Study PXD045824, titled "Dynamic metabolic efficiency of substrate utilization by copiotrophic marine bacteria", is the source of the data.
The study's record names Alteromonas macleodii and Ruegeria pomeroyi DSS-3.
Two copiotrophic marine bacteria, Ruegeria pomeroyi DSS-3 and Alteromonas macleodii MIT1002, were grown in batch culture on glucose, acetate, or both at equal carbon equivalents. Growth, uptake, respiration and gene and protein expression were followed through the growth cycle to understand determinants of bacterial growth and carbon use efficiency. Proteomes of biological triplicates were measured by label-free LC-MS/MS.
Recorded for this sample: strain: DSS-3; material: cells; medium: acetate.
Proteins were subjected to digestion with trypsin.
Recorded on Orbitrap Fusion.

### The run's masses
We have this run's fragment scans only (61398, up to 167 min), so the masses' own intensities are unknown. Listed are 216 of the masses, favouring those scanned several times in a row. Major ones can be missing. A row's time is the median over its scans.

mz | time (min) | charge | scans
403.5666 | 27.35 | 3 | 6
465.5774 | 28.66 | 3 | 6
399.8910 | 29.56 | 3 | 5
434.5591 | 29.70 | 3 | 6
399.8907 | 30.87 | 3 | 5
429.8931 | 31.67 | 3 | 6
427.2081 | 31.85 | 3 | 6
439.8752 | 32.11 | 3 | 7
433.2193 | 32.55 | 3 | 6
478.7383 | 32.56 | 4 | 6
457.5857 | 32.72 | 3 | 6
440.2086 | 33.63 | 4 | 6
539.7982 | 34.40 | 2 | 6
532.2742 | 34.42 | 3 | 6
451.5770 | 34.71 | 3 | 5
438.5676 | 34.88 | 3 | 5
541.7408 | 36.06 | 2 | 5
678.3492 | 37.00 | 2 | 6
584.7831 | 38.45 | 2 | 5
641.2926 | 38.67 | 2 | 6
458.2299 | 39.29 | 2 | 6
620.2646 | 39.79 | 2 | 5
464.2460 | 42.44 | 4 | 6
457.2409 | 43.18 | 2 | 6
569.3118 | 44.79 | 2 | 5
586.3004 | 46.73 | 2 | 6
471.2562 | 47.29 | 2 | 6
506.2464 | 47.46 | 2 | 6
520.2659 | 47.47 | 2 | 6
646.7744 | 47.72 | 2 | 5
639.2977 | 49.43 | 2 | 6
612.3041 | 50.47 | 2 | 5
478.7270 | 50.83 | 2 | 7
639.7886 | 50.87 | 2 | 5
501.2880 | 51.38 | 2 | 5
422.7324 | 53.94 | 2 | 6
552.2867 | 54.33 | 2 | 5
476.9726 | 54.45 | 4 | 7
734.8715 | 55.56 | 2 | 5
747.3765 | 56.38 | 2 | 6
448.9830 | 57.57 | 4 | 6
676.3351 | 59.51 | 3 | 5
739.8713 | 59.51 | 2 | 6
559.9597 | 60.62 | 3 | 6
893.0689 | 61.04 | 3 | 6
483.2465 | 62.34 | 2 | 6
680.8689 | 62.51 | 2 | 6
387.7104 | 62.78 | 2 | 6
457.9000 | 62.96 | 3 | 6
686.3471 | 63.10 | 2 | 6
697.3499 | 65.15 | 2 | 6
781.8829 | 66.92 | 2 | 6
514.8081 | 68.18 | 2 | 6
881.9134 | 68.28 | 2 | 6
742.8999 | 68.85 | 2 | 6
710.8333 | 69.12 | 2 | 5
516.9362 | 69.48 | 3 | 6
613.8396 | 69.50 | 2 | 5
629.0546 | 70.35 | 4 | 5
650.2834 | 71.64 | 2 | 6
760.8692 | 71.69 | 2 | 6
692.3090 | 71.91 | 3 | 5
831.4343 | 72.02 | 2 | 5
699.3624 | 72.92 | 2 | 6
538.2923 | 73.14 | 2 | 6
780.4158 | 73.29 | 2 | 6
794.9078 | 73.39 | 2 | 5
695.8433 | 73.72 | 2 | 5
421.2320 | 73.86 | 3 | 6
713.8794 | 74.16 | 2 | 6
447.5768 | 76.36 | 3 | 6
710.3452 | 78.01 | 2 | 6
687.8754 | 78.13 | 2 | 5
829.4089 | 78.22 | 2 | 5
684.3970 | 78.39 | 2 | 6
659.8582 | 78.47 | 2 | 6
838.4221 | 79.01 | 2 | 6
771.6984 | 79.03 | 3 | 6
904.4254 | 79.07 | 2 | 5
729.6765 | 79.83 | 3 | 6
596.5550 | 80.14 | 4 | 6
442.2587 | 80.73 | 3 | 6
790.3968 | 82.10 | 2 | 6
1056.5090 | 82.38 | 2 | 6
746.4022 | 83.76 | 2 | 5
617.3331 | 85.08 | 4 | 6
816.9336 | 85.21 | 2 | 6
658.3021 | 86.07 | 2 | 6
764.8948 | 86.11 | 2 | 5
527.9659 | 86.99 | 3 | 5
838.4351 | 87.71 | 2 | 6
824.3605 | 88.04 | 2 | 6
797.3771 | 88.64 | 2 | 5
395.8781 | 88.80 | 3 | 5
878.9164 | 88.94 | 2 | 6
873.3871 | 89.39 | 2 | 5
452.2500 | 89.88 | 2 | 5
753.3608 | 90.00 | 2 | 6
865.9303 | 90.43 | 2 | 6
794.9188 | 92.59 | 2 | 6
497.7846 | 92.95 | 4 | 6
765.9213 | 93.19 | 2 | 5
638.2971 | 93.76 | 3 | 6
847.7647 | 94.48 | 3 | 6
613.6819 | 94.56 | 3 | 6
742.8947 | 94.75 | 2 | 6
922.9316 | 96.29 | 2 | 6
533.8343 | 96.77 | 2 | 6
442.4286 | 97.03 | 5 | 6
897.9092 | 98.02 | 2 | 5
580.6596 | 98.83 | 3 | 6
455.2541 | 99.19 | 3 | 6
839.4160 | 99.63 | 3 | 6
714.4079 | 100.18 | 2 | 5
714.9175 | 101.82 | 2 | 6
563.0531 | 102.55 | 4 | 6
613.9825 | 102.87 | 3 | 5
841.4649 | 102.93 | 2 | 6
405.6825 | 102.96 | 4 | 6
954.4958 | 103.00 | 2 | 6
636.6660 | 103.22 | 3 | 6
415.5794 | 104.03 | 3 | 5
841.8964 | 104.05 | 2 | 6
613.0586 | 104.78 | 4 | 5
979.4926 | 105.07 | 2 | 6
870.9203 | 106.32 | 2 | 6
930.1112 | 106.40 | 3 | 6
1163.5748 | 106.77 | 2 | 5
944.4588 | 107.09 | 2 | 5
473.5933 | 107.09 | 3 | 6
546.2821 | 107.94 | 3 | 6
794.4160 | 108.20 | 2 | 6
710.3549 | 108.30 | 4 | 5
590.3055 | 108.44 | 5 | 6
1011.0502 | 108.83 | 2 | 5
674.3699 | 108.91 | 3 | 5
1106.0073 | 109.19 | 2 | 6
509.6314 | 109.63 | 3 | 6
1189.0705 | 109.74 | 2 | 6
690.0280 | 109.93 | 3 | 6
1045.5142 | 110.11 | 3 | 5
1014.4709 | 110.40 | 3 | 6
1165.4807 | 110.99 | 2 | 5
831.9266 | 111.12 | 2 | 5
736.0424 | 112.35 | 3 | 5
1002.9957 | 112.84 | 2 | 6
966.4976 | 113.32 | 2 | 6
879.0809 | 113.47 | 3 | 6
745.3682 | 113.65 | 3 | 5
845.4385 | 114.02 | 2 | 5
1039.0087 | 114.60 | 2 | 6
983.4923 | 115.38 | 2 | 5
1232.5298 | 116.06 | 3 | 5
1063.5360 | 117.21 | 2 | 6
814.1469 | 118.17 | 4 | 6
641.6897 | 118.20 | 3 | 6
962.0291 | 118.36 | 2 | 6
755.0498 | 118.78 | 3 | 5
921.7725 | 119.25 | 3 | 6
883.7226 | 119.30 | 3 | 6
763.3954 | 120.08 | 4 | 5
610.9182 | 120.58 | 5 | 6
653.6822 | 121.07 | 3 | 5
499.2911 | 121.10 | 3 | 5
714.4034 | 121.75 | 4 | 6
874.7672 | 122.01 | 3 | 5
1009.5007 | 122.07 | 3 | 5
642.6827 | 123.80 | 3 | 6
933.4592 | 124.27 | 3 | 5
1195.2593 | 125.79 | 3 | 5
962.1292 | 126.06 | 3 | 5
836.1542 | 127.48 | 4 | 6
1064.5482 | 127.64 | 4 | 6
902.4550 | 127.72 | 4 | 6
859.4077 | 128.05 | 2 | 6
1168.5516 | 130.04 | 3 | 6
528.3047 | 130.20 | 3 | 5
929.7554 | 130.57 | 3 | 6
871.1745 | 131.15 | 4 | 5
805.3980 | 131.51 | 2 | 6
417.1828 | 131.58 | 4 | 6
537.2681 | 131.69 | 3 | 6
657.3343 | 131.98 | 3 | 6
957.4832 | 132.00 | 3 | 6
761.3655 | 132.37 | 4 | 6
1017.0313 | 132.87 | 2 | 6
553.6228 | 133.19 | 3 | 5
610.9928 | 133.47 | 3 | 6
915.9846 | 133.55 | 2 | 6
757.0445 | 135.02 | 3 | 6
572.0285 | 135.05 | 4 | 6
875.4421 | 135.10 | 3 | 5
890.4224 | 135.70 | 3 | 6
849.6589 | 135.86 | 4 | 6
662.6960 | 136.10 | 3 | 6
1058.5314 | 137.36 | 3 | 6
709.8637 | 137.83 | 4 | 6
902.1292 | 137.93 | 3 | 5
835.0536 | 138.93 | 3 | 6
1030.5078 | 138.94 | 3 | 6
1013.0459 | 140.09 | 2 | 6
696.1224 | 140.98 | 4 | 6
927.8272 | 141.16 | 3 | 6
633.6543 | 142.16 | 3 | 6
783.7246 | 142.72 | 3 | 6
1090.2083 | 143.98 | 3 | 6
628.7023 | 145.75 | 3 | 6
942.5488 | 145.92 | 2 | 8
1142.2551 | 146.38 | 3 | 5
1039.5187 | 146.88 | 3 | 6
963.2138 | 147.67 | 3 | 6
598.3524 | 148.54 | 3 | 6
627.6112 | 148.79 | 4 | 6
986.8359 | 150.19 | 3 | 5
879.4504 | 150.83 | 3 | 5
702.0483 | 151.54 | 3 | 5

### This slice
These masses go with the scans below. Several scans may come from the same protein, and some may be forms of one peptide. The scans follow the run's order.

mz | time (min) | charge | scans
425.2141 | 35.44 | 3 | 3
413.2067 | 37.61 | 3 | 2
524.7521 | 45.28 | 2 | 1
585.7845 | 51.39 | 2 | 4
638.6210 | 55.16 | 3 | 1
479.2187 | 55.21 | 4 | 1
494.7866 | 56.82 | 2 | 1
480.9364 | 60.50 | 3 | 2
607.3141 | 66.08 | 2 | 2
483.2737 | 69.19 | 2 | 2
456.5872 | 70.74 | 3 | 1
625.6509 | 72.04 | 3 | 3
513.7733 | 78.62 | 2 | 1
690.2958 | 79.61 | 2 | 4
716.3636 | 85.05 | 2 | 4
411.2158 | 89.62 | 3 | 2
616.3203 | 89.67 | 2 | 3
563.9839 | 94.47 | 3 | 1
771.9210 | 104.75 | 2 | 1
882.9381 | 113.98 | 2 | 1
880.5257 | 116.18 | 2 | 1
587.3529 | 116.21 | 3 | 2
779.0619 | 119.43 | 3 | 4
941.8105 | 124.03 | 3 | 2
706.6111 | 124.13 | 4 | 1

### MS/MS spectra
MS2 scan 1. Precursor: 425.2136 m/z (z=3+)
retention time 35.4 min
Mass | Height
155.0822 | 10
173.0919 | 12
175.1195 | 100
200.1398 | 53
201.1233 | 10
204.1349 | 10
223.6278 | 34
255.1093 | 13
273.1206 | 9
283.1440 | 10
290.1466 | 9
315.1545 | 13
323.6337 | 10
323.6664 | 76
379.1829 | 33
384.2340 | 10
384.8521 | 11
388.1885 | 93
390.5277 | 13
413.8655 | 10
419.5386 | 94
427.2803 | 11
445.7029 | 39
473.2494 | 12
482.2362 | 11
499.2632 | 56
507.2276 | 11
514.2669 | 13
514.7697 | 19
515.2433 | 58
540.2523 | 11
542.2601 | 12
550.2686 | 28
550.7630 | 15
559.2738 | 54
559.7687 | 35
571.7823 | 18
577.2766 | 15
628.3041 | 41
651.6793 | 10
Peak identities: 175.12 [y1], 200.14 [a2], 223.63 [y3++], 273.12 [y2-NH3], 290.15 [y2], 315.15 [y5-NH3++], 323.67 [y5++], 379.18 [y6-H2O++], 384.23 [b3], 388.19 [y6++], 419.54 [parent-NH3+++], 445.70 [y7++], 482.24 [b4-NH3], 499.26 [b4], 514.27 [internal-IRDE], 515.24 [y8-NH3++], 571.78 [y9-NH3++], 628.30 [b5]
Ranked matches:
* NIRDEAERDR (high)
From: Ribonuclease, Rne/Rng family (SPOA0079, Q5LLE8)

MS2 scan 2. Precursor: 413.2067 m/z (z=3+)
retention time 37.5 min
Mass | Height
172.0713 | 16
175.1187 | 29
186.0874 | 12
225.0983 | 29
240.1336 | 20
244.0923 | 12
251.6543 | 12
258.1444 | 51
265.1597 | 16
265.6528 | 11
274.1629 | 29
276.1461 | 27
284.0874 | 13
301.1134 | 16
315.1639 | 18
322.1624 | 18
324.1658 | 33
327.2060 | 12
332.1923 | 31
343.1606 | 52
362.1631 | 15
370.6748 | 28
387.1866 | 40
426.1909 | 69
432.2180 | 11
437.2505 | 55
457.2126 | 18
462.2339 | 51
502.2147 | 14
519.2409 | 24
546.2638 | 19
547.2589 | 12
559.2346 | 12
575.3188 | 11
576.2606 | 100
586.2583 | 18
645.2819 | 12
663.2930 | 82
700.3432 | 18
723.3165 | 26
Peak identities: 258.14 [y2-H2O], 301.11 [internal-GNE], 315.16 [internal-KGE], 387.19 [y3-H2O], 462.23 [b4], 502.21 [y4-NH3], 519.24 [y4], 559.23 [y5-NH3], 575.32 [b5], 576.26 [y5], 645.28 [y6-H2O], 663.29 [y6]
Ranked matches:
* FKGEISGNEEK (high)
From: Muticopper oxidase domain protein (SPO3671, Q5LM92)
Apparently also in the isolation window: RANDEHQIEQVGQK [z=4] - 332.19 [y3], 457.21 [b4], 586.26 [b5], 723.32 [b6]

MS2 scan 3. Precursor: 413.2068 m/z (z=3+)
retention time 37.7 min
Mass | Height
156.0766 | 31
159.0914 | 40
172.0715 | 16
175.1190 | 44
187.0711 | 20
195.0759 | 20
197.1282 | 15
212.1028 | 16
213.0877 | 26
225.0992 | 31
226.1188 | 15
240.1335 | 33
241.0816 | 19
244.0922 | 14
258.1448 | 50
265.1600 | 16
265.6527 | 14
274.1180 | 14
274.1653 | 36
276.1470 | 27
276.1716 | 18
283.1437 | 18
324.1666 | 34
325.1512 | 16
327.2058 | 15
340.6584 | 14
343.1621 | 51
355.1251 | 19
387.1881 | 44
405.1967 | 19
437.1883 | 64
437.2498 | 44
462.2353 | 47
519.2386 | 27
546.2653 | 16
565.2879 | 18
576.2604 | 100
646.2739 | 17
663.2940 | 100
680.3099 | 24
The same precursor as scan 2 and at about the same time. Shared peaks include scan 2's b4, y4, y5 and y6.
Peak identities: 258.14 [y2-H2O], 276.17 [b2], 387.19 [y3-H2O], 405.20 [y3], 462.24 [b4], 519.24 [y4], 576.26 [y5], 646.27 [y6-NH3], 663.29 [y6]
Ranked matches:
* FKGEISGNEEK (high)
From: Muticopper oxidase domain protein (SPO3671, Q5LM92)

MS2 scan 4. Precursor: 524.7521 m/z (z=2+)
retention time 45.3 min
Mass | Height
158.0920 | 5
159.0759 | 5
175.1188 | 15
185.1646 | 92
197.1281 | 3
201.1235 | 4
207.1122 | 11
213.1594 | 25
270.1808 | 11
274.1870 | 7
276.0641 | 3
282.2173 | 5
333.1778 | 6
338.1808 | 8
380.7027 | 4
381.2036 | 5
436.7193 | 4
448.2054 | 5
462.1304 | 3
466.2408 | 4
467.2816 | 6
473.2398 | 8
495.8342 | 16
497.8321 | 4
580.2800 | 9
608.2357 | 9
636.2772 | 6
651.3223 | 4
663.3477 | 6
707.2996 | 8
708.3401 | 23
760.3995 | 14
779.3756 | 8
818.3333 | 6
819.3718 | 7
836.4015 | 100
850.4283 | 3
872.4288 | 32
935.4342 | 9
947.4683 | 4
Peak identities: 185.16 [a2], 213.16 [b2], 333.18 [y3], 448.21 [y4], 462.13 [internal-C(cam)DAD], 608.24 [y5], 707.30 [y6], 818.33 [y7-H2O]
Ranked matches:
* IVEVC(cam)DADK (high)
From: Peptide/opine/nickel uptake family ABC transporter, ATP-binding protein (SPO1546, Q5LT68)
Apparently also in the isolation window: LVGAGANQYR [z=2] - 175.12 [y1], 270.18 [b3], 338.18 [y2], 466.24 [y3], 651.32 [y5], 708.34 [y6], 779.38 [y7], 836.40 [y8]

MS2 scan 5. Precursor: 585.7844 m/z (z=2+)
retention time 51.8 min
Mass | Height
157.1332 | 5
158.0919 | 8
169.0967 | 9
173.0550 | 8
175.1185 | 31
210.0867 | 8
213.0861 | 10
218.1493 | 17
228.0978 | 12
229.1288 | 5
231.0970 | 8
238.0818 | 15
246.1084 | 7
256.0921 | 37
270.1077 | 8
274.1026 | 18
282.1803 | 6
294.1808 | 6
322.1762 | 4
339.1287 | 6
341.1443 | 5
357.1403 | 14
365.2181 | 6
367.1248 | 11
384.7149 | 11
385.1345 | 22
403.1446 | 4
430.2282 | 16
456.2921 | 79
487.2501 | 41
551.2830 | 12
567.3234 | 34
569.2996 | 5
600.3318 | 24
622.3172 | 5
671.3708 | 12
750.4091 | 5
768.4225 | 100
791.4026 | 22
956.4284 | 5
Peak identities: 169.10 [internal-PA], 173.06 [b2], 213.09 [internal-PD], 218.15 [y2], 231.10 [internal-TE], 246.11 [a3], 256.09 [b3-H2O], 270.11 [internal-GPD], 274.10 [b3], 282.18 [internal-PAL], 341.14 [internal-GPDA], 384.71 [y8++], 385.13 [b4-H2O], 403.14 [b4], 430.23 [y4], 487.25 [y5], 551.28 [internal-PALGPD], 600.33 [y6], 671.37 [y7], 750.41 [y8-H2O], 768.42 [y8]
Ranked matches:
* N(deam)GTEPALGPDAK (high)
From: S-adenosylmethionine synthase (metK, Q5LLL2)

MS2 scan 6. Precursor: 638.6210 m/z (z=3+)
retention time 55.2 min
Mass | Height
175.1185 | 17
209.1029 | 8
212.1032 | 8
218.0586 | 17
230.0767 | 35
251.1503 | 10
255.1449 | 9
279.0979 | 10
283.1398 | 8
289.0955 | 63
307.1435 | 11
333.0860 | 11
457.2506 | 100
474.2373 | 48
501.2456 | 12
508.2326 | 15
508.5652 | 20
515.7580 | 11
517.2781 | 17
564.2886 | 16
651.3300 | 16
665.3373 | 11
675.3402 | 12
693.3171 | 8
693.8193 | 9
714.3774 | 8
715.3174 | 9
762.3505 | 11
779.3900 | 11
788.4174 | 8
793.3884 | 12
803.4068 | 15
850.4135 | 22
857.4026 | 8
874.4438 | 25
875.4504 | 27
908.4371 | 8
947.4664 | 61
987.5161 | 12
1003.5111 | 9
Peak identities: 175.12 [y1], 212.10 [internal-PGG], 279.10 [b2], 283.14 [internal-PGGA], 457.25 [y5], 508.23 [y14+++], 508.57 [y14+++ isotope], 651.33 [y7], 693.32 [y13++], 693.82 [y13++ isotope], 715.32 [b6], 762.35 [y8-NH3], 779.39 [y8], 908.44 [y9]
Ranked matches:
* YDLHADQYEQGHPGGAR (high)
From: Muticopper oxidase domain protein (SPO3671, Q5LM92)

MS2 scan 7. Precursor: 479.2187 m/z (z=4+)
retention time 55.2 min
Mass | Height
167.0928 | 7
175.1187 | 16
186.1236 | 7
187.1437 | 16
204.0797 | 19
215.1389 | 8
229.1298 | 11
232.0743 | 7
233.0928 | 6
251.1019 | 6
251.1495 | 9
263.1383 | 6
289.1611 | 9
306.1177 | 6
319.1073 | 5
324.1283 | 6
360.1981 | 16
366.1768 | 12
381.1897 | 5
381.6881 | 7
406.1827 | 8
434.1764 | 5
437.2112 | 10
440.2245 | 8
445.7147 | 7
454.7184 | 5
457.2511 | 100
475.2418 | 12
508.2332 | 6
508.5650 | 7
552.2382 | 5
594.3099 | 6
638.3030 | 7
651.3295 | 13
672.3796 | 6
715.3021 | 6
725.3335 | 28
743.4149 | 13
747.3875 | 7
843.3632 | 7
Same neutral mass as scan 6, in a different charge state and at about the same time. Recurring here: scan 6's b6, y1, y5, y7 and y14+++.
Peak identities: 175.12 [y1], 229.13 [y5++], 251.10 [a2], 251.15 [internal-LH], 324.13 [internal-HAD], 360.20 [y4], 366.18 [internal-DLH], 381.69 [y8-NH3++], 437.21 [internal-DLHA], 440.22 [y5-NH3], 445.71 [y9-H2O++], 454.72 [y9++], 457.25 [y5], 508.23 [y14+++], 508.57 [y14+++ isotope], 594.31 [y6], 651.33 [y7], 715.30 [b6], 843.36 [b7]
Ranked matches:
* YDLHADQYEQGHPGGAR (high)
From: Muticopper oxidase domain protein (SPO3671, Q5LM92)

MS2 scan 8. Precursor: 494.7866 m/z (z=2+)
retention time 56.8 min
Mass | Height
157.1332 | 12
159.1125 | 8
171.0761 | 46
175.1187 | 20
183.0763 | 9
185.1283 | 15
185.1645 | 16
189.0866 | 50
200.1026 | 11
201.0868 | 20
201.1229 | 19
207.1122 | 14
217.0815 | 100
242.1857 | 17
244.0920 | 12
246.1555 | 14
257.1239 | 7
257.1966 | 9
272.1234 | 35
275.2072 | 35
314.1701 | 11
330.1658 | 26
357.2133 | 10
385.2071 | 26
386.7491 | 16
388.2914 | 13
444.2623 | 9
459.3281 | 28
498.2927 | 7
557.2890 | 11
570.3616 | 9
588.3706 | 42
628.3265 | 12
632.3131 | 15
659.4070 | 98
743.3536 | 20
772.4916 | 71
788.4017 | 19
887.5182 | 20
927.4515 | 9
Peak identities: 157.13 [internal-LA-CO], 183.08 [internal-AE-H2O], 185.13 [internal-LA], 189.09 [a2], 201.09 [internal-AE], 217.08 [b2], 242.19 [internal-LK], 257.20 [y2-H2O], 272.12 [internal-AEA], 275.21 [y2], 314.17 [internal-LAE], 330.17 [b3], 385.21 [internal-LAEA], 386.75 [y7++], 388.29 [y3], 444.26 [y8++], 459.33 [y4], 570.36 [y5-H2O], 588.37 [y5], 659.41 [y6], 772.49 [y7], 887.52 [y8]
Ranked matches:
* TDLAEALKK (high)
From: S-adenosylmethionine synthase (metK, Q5LLL2)

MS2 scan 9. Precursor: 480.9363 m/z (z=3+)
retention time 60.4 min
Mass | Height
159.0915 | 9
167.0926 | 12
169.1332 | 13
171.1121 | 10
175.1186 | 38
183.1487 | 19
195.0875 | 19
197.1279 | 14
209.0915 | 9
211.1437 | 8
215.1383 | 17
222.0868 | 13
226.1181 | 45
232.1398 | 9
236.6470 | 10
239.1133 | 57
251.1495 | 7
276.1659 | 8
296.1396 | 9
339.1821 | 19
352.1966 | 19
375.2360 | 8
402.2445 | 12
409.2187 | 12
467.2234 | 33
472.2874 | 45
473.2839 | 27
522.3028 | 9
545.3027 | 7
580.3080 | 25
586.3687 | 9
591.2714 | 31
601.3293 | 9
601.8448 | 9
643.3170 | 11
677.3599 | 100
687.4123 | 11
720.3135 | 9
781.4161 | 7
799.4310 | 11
Peak identities: 171.11 [internal-LG], 175.12 [y1], 183.15 [internal-PI-CO], 211.14 [internal-PI], 239.11 [b2], 251.15 [internal-HL], 339.18 [y5++], 352.20 [b3], 409.22 [b4], 467.22 [y3], 522.30 [b5], 545.30 [y9++], 580.31 [y4], 601.84 [y10++], 677.36 [y5]
Ranked matches:
* THLGLNKPIYER (high)
From: S-adenosylmethionine synthase (metK, Q5LLL2)

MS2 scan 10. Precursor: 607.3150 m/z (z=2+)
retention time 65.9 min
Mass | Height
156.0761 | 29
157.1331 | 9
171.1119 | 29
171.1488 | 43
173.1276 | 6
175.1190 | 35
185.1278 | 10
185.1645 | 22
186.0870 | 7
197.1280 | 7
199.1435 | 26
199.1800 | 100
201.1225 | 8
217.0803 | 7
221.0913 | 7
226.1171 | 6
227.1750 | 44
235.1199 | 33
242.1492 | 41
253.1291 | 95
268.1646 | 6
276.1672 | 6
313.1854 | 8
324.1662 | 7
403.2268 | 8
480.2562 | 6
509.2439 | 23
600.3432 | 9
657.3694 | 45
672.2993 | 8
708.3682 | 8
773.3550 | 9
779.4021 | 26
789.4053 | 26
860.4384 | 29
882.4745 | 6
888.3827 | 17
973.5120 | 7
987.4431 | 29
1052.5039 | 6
Peak identities: 156.08 [y1], 186.09 [internal-GGA], 199.18 [a2], 217.08 [internal-DT], 221.09 [internal-YG], 227.18 [b2], 235.12 [y2-H2O], 253.13 [y2], 324.17 [y3], 509.24 [y6], 672.30 [y7], 773.36 [y8], 888.38 [y9], 987.44 [y10]
Ranked matches:
* IIVDTYGGAAPH (high)
From: S-adenosylmethionine synthase (metK, Q5LLL2)

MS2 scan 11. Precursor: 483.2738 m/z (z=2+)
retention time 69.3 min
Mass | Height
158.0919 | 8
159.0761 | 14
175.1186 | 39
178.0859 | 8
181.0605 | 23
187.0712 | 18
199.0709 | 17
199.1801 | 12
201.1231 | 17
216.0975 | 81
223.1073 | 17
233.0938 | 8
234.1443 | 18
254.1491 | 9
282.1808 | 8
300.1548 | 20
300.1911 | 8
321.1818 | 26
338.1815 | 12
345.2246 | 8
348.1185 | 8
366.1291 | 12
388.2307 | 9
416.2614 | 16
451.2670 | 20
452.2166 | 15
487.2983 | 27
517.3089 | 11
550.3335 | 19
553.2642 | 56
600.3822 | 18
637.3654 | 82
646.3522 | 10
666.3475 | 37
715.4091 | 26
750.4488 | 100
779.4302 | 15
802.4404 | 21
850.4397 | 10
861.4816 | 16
Peak identities: 158.09 [y1-NH3], 175.12 [y1], 199.07 [b2-NH3], 201.12 [internal-LS], 216.10 [b2], 282.18 [internal-LSV-H2O], 300.19 [internal-LSV], 338.18 [y2], 451.27 [y3], 550.33 [y4], 637.37 [y5], 750.45 [y6], 861.48 [y7-NH3]
Ranked matches:
* SQLSVIYR (high)
From: S-adenosylmethionine synthase (metK, Q5LLL2)
Apparently also in the isolation window: ADLLTMSSK [z=2] - 187.07 [b2], 234.14 [y2], 300.15 [b3], 452.22 [y4], 553.26 [y5], 666.35 [y6], 779.43 [y7]

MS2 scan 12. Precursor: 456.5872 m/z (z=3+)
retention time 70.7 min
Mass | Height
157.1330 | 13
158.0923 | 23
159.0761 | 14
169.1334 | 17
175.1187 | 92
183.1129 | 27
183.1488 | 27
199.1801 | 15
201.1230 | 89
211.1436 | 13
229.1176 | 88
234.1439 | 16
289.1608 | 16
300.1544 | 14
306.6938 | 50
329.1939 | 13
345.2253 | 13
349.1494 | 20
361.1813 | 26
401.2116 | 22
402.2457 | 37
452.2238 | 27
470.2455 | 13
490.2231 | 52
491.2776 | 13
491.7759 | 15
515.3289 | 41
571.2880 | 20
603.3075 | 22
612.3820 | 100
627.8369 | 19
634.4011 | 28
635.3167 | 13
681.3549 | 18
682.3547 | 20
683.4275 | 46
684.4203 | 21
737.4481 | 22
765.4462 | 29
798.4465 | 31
Peak identities: 158.09 [y1-NH3], 175.12 [y1], 199.18 [a2], 361.18 [y3], 490.22 [y4], 571.29 [y10++], 603.31 [y5], 627.84 [y11++], 634.40 [b6], 737.45 [a7], 765.45 [b7]
Ranked matches:
* LIRPPGMIEADR (high)
From: Peptide/opine/nickel uptake family ABC transporter, ATP-binding protein (SPO1546, Q5LT68)
Apparently also in the isolation window: LDAPILNR [z=2] - 229.12 [b2], 289.16 [y2], 300.15 [b3], 402.25 [y3], 515.33 [y4], 612.38 [y5], 798.45 [y7]

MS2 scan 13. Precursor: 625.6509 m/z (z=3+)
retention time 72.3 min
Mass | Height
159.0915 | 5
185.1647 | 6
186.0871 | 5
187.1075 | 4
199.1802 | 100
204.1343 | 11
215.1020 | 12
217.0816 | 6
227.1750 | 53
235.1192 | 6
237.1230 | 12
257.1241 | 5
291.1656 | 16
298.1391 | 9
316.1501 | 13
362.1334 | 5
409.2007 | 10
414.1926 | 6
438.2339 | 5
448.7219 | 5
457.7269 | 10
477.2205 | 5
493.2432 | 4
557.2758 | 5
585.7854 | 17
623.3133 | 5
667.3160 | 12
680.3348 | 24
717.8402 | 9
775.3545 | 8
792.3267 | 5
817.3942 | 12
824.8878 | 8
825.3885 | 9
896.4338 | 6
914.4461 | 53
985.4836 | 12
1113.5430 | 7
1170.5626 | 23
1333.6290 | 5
Compared with scan 10, this peptide measures about 661.32 Da heavier. Shared peaks include scan 10's b2. Moved by the same mass: scan 10's y1 to 817.39 (y9 here), y2 to 914.45 (y10 here), y3 to 985.48 (y11 here), y6 to 1170.56 (y14 here), y7 to 1333.63 (y15 here).
Peak identities: 186.09 [internal-GGA], 187.11 [y2-NH3], 199.18 [a2], 204.13 [y2], 215.10 [internal-VD], 217.08 [internal-DT], 227.18 [b2], 235.12 [internal-PH], 257.12 [internal-GGAA], 291.17 [y3], 298.14 [internal-VDT-H2O], 316.15 [internal-VDT], 409.20 [y9++], 438.23 [y4], 448.72 [y10-H2O++], 457.73 [y10++], 477.22 [internal-PHGGGA], 493.24 [y11++], 557.28 [y13++], 585.79 [y14++], 623.31 [y7], 667.32 [y15++], 680.33 [y8], 717.84 [y16++], 775.35 [y17++], 817.39 [y9], 824.89 [y18++], 825.39 [y18++ isotope], 896.43 [y10-H2O], 914.45 [y10], 985.48 [y11], 1113.54 [y13], 1170.56 [y14], 1333.63 [y15]
Ranked matches:
* IIVDTYGGAAPHGGGAFSGK (high)
From: S-adenosylmethionine synthase (metK, Q5LLL2)

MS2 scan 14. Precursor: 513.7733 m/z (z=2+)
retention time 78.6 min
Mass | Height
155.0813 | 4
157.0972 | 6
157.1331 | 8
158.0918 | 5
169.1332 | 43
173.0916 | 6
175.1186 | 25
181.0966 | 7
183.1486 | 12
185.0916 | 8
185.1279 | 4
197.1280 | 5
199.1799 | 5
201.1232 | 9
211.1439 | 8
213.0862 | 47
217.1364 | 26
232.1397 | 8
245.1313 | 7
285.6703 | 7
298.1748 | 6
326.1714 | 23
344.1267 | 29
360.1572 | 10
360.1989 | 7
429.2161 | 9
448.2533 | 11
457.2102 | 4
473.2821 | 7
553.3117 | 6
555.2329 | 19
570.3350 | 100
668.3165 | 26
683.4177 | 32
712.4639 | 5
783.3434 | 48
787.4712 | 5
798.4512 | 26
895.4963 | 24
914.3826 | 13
Peak identities: 157.13 [internal-IA-CO], 158.09 [y1-NH3], 175.12 [y1], 183.15 [internal-LP-CO], 185.09 [internal-PD-CO], 185.13 [internal-IA], 211.14 [internal-LP], 213.09 [internal-PD], 285.67 [y5++], 326.17 [internal-PDL], 344.13 [b3], 360.20 [y3], 429.22 [a4], 448.25 [y8++], 457.21 [b4], 473.28 [y4], 553.31 [y5-NH3], 570.34 [y5], 683.42 [y6], 798.45 [y7], 895.50 [y8]
Ranked matches:
* MPDLPIANR (high)
From: Muticopper oxidase domain protein (SPO3671, Q5LM92)
Apparently also in the isolation window: LMDLGC(cam)YR [z=2] - 245.13 [b2], 360.16 [b3], 555.23 [y4], 668.32 [y5], 783.34 [y6], 914.38 [y7]

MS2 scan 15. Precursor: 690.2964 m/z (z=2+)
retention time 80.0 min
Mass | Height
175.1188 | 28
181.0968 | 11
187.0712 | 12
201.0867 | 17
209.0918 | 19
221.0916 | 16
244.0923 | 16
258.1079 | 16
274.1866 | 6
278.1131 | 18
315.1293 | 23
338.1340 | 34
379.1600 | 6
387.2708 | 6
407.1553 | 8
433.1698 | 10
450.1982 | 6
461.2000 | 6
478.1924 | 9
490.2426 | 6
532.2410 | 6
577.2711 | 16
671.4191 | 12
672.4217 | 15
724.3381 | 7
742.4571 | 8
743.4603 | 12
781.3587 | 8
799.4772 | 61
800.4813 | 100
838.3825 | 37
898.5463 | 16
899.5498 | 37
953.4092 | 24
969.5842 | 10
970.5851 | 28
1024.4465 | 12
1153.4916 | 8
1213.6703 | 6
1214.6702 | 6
Peak identities: 175.12 [y1], 209.09 [b2-H2O], 244.09 [internal-ADG], 338.13 [b3-H2O], 490.24 [y3], 577.27 [y4], 724.34 [y5], 781.36 [y6], 838.38 [y7], 953.41 [y8], 1024.45 [y9], 1153.49 [y10]
Ranked matches:
* EPEADGGFSWER (high)
From: S-adenosylmethionine synthase (metK, Q5LLL2)

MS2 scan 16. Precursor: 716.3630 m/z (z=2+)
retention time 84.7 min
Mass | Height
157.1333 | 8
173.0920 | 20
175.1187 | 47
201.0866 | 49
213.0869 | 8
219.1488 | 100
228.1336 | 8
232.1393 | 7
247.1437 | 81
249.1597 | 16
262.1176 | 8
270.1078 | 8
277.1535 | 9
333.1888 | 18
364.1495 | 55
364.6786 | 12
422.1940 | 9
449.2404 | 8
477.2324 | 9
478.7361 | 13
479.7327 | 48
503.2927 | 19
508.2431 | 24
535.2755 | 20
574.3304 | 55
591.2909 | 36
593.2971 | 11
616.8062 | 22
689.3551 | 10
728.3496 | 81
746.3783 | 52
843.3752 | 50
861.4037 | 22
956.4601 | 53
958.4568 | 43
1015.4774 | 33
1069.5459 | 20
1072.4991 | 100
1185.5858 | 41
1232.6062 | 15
Peak identities: 175.12 [y1], 213.09 [internal-PD], 219.15 [a2], 228.13 [internal-IGG], 232.14 [y2], 247.14 [b2], 270.11 [internal-GPD], 333.19 [y3], 479.73 [y10++], 503.29 [y5], 508.24 [y11++], 574.33 [y6], 593.30 [y13++], 689.36 [y7], 746.38 [y8], 861.40 [y9], 958.46 [y10], 1015.48 [y11], 1072.50 [y12], 1185.59 [y13]
Ranked matches:
* FVIGGPDGDAGLTGR (high)
From: S-adenosylmethionine synthase (metK, Q5LLL2)
Apparently also in the isolation window: AEYLLDHGMLDR [z=2] - 201.09 [b2], 364.15 [b3], 477.23 [b4], 591.29 [y5], 728.35 [y6], 843.38 [y7], 956.46 [y8], 1069.55 [y9], 1232.61 [y10]

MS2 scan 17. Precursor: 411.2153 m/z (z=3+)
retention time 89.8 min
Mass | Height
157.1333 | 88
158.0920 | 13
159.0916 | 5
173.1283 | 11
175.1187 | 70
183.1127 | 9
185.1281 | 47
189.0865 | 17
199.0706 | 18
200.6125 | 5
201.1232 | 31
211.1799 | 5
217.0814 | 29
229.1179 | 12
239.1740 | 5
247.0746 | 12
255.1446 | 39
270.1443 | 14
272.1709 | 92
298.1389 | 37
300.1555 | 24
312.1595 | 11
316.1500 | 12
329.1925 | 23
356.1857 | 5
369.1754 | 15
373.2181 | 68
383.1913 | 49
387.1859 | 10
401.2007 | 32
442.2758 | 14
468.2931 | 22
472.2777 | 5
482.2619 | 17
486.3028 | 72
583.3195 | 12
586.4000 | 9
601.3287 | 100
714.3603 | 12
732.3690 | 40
Peak identities: 157.13 [a2], 158.09 [y1-NH3], 173.13 [internal-TV-CO], 175.12 [y1], 183.11 [internal-TV-H2O], 185.13 [b2], 189.09 [internal-DT-CO], 199.07 [internal-DT-H2O], 201.12 [internal-TV], 217.08 [internal-DT], 229.12 [internal-ID], 247.07 [internal-MD], 255.14 [y2-NH3], 272.17 [y2], 298.14 [internal-DTV-H2O], 300.16 [b3], 316.15 [internal-DTV], 373.22 [y3], 383.19 [b4-H2O], 401.20 [b4], 468.29 [y4-H2O], 482.26 [b5-H2O], 486.30 [y4], 583.32 [y5-H2O], 601.33 [y5], 714.36 [y6-H2O], 732.37 [y6]
Ranked matches:
* AIDTVMDLTPR (high)
From: S-adenosylmethionine synthase (metK, Q5LLL2)

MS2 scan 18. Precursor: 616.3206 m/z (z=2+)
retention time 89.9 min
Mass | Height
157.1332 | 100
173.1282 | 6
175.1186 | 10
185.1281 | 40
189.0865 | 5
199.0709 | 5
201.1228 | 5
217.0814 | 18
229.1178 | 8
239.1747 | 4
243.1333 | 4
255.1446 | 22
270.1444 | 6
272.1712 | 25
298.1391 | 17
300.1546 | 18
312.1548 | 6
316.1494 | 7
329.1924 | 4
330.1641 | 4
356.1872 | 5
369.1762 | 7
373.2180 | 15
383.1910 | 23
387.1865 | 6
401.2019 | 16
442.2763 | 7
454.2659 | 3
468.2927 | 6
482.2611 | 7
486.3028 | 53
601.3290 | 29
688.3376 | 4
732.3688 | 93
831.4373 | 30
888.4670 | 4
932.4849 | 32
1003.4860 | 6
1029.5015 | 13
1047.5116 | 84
The same neutral mass as scan 17, in a different charge state and at about the same time. Recurring here: scan 17's b3, b4, y1, y2, y3, y4, y5 and y6.
Peak identities: 157.13 [a2], 173.13 [internal-TV-CO], 175.12 [y1], 185.13 [b2], 189.09 [internal-DT-CO], 199.07 [internal-DT-H2O], 201.12 [internal-TV], 217.08 [internal-DT], 229.12 [internal-ID], 255.14 [y2-NH3], 272.17 [y2], 298.14 [internal-DTV-H2O], 300.15 [b3], 312.15 [internal-IDT-H2O], 316.15 [internal-DTV], 330.16 [internal-IDT], 373.22 [y3], 383.19 [b4-H2O], 401.20 [b4], 468.29 [y4-H2O], 482.26 [b5-H2O], 486.30 [y4], 601.33 [y5], 732.37 [y6], 831.44 [y7], 932.48 [y8], 1029.50 [y9-H2O], 1047.51 [y9]
Ranked matches:
* AIDTVMDLTPR (high)
From: S-adenosylmethionine synthase (metK, Q5LLL2)

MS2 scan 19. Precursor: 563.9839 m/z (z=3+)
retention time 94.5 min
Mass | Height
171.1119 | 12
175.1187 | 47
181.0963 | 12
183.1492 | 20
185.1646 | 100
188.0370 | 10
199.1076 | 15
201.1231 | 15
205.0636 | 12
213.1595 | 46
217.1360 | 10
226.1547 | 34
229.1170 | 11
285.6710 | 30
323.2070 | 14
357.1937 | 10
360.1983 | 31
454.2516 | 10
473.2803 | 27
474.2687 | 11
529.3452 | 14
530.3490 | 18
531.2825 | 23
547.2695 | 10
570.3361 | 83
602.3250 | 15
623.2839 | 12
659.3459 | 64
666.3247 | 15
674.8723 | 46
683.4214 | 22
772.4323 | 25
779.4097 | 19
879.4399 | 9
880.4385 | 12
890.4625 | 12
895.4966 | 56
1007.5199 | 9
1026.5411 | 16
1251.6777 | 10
Compared with scan 14, this peptide measures about 663.40 Da heavier. Shared peaks include scan 14's y1, y3, y4, y5, y5++, y6 and y8. Shifted by that mass: that scan's b3 to 1007.52 (b9 here).
Peak identities: 175.12 [y1], 185.16 [a2], 201.12 [internal-VE-CO], 213.16 [b2], 226.15 [internal-PK], 229.12 [internal-VE], 285.67 [y5++], 323.21 [internal-PPK], 357.19 [internal-PKM], 360.20 [y3], 473.28 [y4], 570.34 [y5], 666.32 [internal-PPKMPD], 674.87 [y12++], 683.42 [y6], 895.50 [y8], 1007.52 [b9], 1026.54 [y9], 1251.68 [y11]
Ranked matches:
* LVEPPKMPDLPIANR (high)
From: Muticopper oxidase domain protein (SPO3671, Q5LM92)

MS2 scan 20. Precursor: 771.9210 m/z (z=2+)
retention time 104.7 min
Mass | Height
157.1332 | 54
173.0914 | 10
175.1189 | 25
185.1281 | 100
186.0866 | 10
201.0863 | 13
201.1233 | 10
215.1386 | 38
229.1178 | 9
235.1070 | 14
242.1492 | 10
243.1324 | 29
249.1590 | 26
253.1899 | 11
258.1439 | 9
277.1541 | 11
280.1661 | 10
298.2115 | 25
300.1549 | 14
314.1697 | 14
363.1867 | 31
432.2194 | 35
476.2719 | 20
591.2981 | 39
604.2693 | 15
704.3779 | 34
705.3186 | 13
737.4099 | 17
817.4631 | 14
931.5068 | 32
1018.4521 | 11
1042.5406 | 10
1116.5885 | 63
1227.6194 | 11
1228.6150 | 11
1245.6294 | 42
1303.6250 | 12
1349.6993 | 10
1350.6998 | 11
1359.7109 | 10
Peak identities: 157.13 [a2], 185.13 [b2], 186.09 [internal-GQ], 201.12 [internal-LS], 215.14 [internal-LE-CO], 229.12 [internal-LD], 243.13 [internal-LE], 258.14 [y2-H2O], 298.21 [b3], 300.15 [internal-LEG], 314.17 [internal-ALE], 363.19 [y3], 476.27 [y4], 591.30 [y5], 704.38 [y6], 817.46 [y7], 931.51 [y8], 1042.54 [y9-NH3], 1116.59 [y10], 1227.62 [y11-H2O], 1228.62 [y11-H2O isotope], 1245.63 [y11]
Ranked matches:
* IALEGQNLLDLSEK (high)
From: Peptide/opine/nickel uptake family ABC transporter, ATP-binding protein (SPO1546, Q5LT68)

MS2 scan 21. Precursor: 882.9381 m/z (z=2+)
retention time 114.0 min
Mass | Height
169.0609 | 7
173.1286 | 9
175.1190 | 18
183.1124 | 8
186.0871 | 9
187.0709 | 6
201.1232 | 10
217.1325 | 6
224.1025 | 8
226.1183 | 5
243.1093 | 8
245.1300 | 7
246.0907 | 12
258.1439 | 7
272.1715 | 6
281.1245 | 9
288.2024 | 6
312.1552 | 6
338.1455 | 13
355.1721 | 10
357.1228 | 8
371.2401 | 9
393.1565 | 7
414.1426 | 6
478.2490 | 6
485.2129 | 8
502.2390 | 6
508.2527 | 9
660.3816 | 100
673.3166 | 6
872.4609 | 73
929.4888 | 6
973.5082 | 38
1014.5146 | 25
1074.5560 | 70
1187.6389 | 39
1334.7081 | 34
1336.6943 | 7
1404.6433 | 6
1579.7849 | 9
Peak identities: 169.06 [b2-NH3], 175.12 [y1], 186.09 [b2], 226.12 [internal-GPA], 243.11 [b3], 246.09 [internal-GGM], 288.20 [y2], 393.16 [internal-GGMF], 414.14 [b5-NH3], 478.25 [y9-H2O++], 660.38 [y6], 673.32 [b7-H2O], 872.46 [y8], 973.51 [y9], 1074.56 [y10], 1187.64 [y11], 1334.71 [y12], 1579.78 [y15]
Ranked matches:
* GQGGMFLTTPDGPAFLR (high)
From: Ribonuclease, Rne/Rng family (SPOA0079, Q5LLE8)

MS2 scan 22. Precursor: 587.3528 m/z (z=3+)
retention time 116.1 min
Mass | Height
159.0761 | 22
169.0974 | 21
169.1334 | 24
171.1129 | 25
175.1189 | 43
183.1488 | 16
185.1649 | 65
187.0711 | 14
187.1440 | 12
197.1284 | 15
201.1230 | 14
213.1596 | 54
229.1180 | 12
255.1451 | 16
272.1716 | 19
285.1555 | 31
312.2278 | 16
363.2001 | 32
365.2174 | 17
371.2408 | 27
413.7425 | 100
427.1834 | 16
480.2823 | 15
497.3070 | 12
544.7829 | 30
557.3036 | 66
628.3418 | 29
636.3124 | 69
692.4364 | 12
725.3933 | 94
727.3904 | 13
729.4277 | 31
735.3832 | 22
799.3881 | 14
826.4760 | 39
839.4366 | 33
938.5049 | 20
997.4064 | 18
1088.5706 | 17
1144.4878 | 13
Peak identities: 159.08 [internal-GE-CO], 169.10 [internal-PA], 169.13 [internal-VP-CO], 171.11 [internal-GL], 175.12 [y1], 185.16 [a2], 187.07 [internal-GE], 197.13 [internal-VP], 201.12 [internal-EV-CO], 213.16 [b2], 229.12 [internal-EV], 255.15 [y2-NH3], 272.17 [y2], 285.16 [internal-LNG], 312.23 [b3], 363.20 [y7++], 371.24 [y3], 557.30 [y5], 628.34 [y6], 692.44 [b7-NH3], 725.39 [y7], 839.44 [y8], 938.50 [y9]
Ranked matches:
* VIVLNGLLVNPAGEVPR (high)
From: Muticopper oxidase domain protein (SPO3671, Q5LM92)

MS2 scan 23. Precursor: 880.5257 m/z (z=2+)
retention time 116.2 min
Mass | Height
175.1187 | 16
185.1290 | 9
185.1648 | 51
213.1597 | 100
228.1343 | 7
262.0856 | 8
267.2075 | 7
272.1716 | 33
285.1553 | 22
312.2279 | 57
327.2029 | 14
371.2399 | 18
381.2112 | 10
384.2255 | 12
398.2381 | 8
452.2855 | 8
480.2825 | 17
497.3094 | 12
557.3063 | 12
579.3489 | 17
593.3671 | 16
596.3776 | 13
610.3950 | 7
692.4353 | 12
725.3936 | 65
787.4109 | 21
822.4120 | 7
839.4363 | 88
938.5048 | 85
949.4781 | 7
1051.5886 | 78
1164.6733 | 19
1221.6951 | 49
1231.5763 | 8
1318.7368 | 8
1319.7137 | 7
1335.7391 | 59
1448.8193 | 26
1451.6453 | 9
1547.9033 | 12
The same neutral mass as scan 22, at another charge and at about the same time. Shared peaks include scan 22's b3, y1, y2, y3, y5, y7, y8 and y9.
Peak identities: 175.12 [y1], 185.16 [a2], 213.16 [b2], 228.13 [internal-LN], 272.17 [y2], 285.16 [internal-LNG], 312.23 [b3], 327.20 [internal-VLN], 371.24 [y3], 384.23 [internal-VLNG], 398.24 [internal-LNGL], 557.31 [y5], 579.35 [b6-NH3], 596.38 [b6], 692.44 [b7-NH3], 725.39 [y7], 822.41 [y8-NH3], 839.44 [y8], 938.50 [y9], 1051.59 [y10], 1164.67 [y11], 1221.70 [y12], 1335.74 [y13], 1448.82 [y14], 1547.90 [y15]
Ranked matches:
* VIVLNGLLVNPAGEVPR (high)
From: Muticopper oxidase domain protein (SPO3671, Q5LM92)

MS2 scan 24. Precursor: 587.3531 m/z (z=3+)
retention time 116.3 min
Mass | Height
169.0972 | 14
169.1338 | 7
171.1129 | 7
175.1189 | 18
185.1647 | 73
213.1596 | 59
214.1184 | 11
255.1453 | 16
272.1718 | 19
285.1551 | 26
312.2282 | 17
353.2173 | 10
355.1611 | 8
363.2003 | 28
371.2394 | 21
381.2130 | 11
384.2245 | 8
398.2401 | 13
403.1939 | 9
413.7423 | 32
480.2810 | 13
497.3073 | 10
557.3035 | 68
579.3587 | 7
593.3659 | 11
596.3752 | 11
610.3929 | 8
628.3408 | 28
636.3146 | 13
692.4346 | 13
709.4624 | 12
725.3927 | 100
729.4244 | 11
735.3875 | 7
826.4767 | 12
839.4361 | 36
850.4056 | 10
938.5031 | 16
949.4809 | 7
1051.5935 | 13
The same neutral mass as scan 23, in a different charge state and at about the same time. Recurring here: scan 23's y1, y2, y3, y5, y7, y8, y9 and y10.
Peak identities: 169.10 [internal-PA], 171.11 [internal-GL], 175.12 [y1], 185.16 [a2], 213.16 [b2], 214.12 [internal-VN], 255.15 [y2-NH3], 272.17 [y2], 285.16 [internal-LNG], 312.23 [b3], 355.16 [internal-PAGE], 363.20 [y7++], 371.24 [y3], 384.22 [internal-VLNG], 398.24 [internal-LNGL], 557.30 [y5], 596.38 [b6], 628.34 [y6], 692.43 [b7-NH3], 709.46 [b7], 725.39 [y7], 839.44 [y8], 938.50 [y9], 1051.59 [y10]
Ranked matches:
* VIVLNGLLVNPAGEVPR (high)
From: Muticopper oxidase domain protein (SPO3671, Q5LM92)

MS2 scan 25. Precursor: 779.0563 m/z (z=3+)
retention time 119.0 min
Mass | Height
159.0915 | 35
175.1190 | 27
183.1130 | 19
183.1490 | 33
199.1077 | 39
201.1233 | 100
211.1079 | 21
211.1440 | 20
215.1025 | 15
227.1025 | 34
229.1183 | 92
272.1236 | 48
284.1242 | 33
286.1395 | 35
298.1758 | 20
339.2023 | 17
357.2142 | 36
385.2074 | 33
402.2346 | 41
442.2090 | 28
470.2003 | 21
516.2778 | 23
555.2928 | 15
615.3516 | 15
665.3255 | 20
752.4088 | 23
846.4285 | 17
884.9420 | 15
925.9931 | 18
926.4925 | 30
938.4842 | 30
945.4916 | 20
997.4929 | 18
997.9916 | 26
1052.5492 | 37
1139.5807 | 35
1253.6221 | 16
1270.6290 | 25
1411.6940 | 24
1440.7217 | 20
Peak identities: 159.09 [immonium W], 183.15 [internal-LP-CO], 199.11 [internal-PT], 201.12 [a2], 211.11 [b2-H2O], 211.14 [internal-LP], 227.10 [internal-PE], 229.12 [b2], 284.12 [internal-PEG], 385.21 [y4-NH3], 402.23 [y4], 470.20 [internal-PEGW], 516.28 [y5], 615.35 [y6], 665.33 [y18+++], 752.41 [y7], 938.48 [y8], 997.49 [y18++], 997.99 [y18++ isotope], 1253.62 [y11], 1411.69 [y13]
Ranked matches:
* EVLPEGWLSADTVWHVNPTGK (fairly high)
From: S-adenosylmethionine synthase (metK, Q5LLL2)
Apparently also in the isolation window: VDGLVPISLGLMSPEHTNSIVR [z=3] - 175.12 [y1], 215.10 [b2], 272.12 [b3], 1052.55 [y9], 1139.58 [y10], 1270.63 [y11], 1440.72 [y13]

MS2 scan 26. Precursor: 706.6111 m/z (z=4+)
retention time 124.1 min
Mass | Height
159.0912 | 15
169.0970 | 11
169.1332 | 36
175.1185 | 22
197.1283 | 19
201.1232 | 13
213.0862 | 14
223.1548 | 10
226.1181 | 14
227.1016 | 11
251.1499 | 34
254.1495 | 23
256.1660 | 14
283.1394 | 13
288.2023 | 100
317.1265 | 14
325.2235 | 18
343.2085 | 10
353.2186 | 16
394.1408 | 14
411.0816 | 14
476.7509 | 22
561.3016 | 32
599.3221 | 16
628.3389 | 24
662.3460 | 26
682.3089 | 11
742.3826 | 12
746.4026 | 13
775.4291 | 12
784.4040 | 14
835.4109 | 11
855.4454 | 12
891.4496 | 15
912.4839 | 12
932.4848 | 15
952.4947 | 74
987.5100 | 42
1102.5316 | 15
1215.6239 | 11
Peak identities: 175.12 [y1], 254.15 [internal-PVG], 288.20 [y2], 353.22 [internal-PVGV], 561.30 [y5], 662.35 [y6], 775.43 [y7], 891.45 [y16++], 932.48 [y17-NH3++], 987.51 [y9], 1102.53 [y10], 1215.62 [y11]
Ranked matches:
* DGMPVGVSSLVLSTQHLDPDLTSADIR (fairly high)
From: S-adenosylmethionine synthase (metK, Q5LLL2)
Apparently also in the isolation window: AALAGAGAATVDEVLMGC(cam)VLPAGQGQAPAR [z=4] - 256.17 [b3], 343.21 [y3], 599.32 [y6], 784.40 [y8], 855.45 [y9], 952.49 [y10]

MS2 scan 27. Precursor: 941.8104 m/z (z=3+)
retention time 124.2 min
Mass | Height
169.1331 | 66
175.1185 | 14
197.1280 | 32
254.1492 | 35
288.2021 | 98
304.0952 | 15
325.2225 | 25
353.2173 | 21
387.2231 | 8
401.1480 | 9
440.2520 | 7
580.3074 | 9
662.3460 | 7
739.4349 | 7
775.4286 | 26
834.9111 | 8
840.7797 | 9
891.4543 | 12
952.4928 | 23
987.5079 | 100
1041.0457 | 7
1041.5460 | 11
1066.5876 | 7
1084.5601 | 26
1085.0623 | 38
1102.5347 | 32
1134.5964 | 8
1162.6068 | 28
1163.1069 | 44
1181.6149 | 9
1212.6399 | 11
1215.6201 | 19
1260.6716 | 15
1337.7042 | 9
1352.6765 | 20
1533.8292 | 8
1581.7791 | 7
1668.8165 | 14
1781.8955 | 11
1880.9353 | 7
The same neutral mass as scan 26, at another charge and at about the same time. Recurring here: that scan's y1, y2, y6, y7, y9, y10, y11 and y16++.
Peak identities: 169.13 [internal-PV-CO], 175.12 [y1], 197.13 [internal-PV], 254.15 [internal-PVG], 288.20 [y2], 304.10 [b3], 353.22 [internal-PVGV], 387.22 [internal-VSSL], 401.15 [b4], 440.25 [internal-PVGVS], 662.35 [y6], 775.43 [y7], 834.91 [y15++], 840.78 [y24+++], 891.45 [y16++], 987.51 [y9], 1041.05 [y19++], 1041.55 [y19++ isotope], 1084.56 [y20++], 1085.06 [y20++ isotope], 1102.53 [y10], 1162.61 [y22++], 1163.11 [y22++ isotope], 1215.62 [y11], 1260.67 [y24++], 1352.68 [y12], 1581.78 [y14], 1668.82 [y15], 1781.90 [y16]
Ranked matches:
* DGMPVGVSSLVLSTQHLDPDLTSADIR (high)
From: S-adenosylmethionine synthase (metK, Q5LLL2)

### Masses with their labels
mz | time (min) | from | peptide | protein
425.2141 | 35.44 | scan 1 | NIRDEAERDR | Ribonuclease, Rne/Rng family (Q5LLE8)
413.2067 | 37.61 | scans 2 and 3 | FKGEISGNEEK | Muticopper oxidase domain protein (Q5LM92)
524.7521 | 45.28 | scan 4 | IVEVC(cam)DADK | Peptide/opine/nickel uptake family ABC transporter, ATP-binding protein (Q5LT68)
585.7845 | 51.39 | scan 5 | N(deam)GTEPALGPDAK | metK
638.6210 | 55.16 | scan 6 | YDLHADQYEQGHPGGAR | Muticopper oxidase domain protein (Q5LM92)
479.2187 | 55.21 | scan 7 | YDLHADQYEQGHPGGAR | Muticopper oxidase domain protein (Q5LM92)
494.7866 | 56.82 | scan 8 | TDLAEALKK | metK
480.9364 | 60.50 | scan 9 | THLGLNKPIYER | metK
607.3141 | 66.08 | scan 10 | IIVDTYGGAAPH | metK
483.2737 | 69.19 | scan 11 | SQLSVIYR | metK
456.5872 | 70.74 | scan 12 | LIRPPGMIEADR | Peptide/opine/nickel uptake family ABC transporter, ATP-binding protein (Q5LT68)
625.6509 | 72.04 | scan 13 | IIVDTYGGAAPHGGGAFSGK | metK
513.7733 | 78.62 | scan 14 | MPDLPIANR | Muticopper oxidase domain protein (Q5LM92)
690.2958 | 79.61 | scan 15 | EPEADGGFSWER | metK
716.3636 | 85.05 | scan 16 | FVIGGPDGDAGLTGR | metK
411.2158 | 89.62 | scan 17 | AIDTVMDLTPR | metK
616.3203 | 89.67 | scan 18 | AIDTVMDLTPR | metK
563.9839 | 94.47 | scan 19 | LVEPPKMPDLPIANR | Muticopper oxidase domain protein (Q5LM92)
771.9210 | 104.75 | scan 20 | IALEGQNLLDLSEK | Peptide/opine/nickel uptake family ABC transporter, ATP-binding protein (Q5LT68)
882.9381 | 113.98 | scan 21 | GQGGMFLTTPDGPAFLR | Ribonuclease, Rne/Rng family (Q5LLE8)
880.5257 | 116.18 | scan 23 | VIVLNGLLVNPAGEVPR | Muticopper oxidase domain protein (Q5LM92)
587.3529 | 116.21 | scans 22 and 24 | VIVLNGLLVNPAGEVPR | Muticopper oxidase domain protein (Q5LM92)
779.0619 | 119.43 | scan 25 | EVLPEGWLSADTVWHVNPTGK | metK
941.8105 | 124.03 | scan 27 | DGMPVGVSSLVLSTQHLDPDLTSADIR | metK
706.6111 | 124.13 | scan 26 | DGMPVGVSSLVLSTQHLDPDLTSADIR | metK

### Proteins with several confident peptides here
- Scans 1 and 21: 2 peptides of Ribonuclease, Rne/Rng family (SPOA0079, Q5LLE8). These scans cover residues 51-67 and 119-128 of its 340 residues.
- Scans 2, 3, 6, 7, 14, 19, 22, 23 and 24: 5 peptides of Muticopper oxidase domain protein (SPO3671, Q5LM92). These scans cover residues 216-232, 335-351, 374-388 and 393-403 of its 553 residues.
- Scans 4, 12 and 20: 3 peptides of Peptide/opine/nickel uptake family ABC transporter, ATP-binding protein (SPO1546, Q5LT68). These scans cover residues 55-80 and 231-239 of its 284 residues.
- Scans 5, 8, 9, 10, 11, 13, 15, 16, 17, 18, 25, 26 and 27: 11 peptides of S-adenosylmethionine synthase (metK, Q5LLL2). These scans cover residues 162-208, 217-252, 254-273, 336-346, 350-361 and 371-391 of its 393 residues.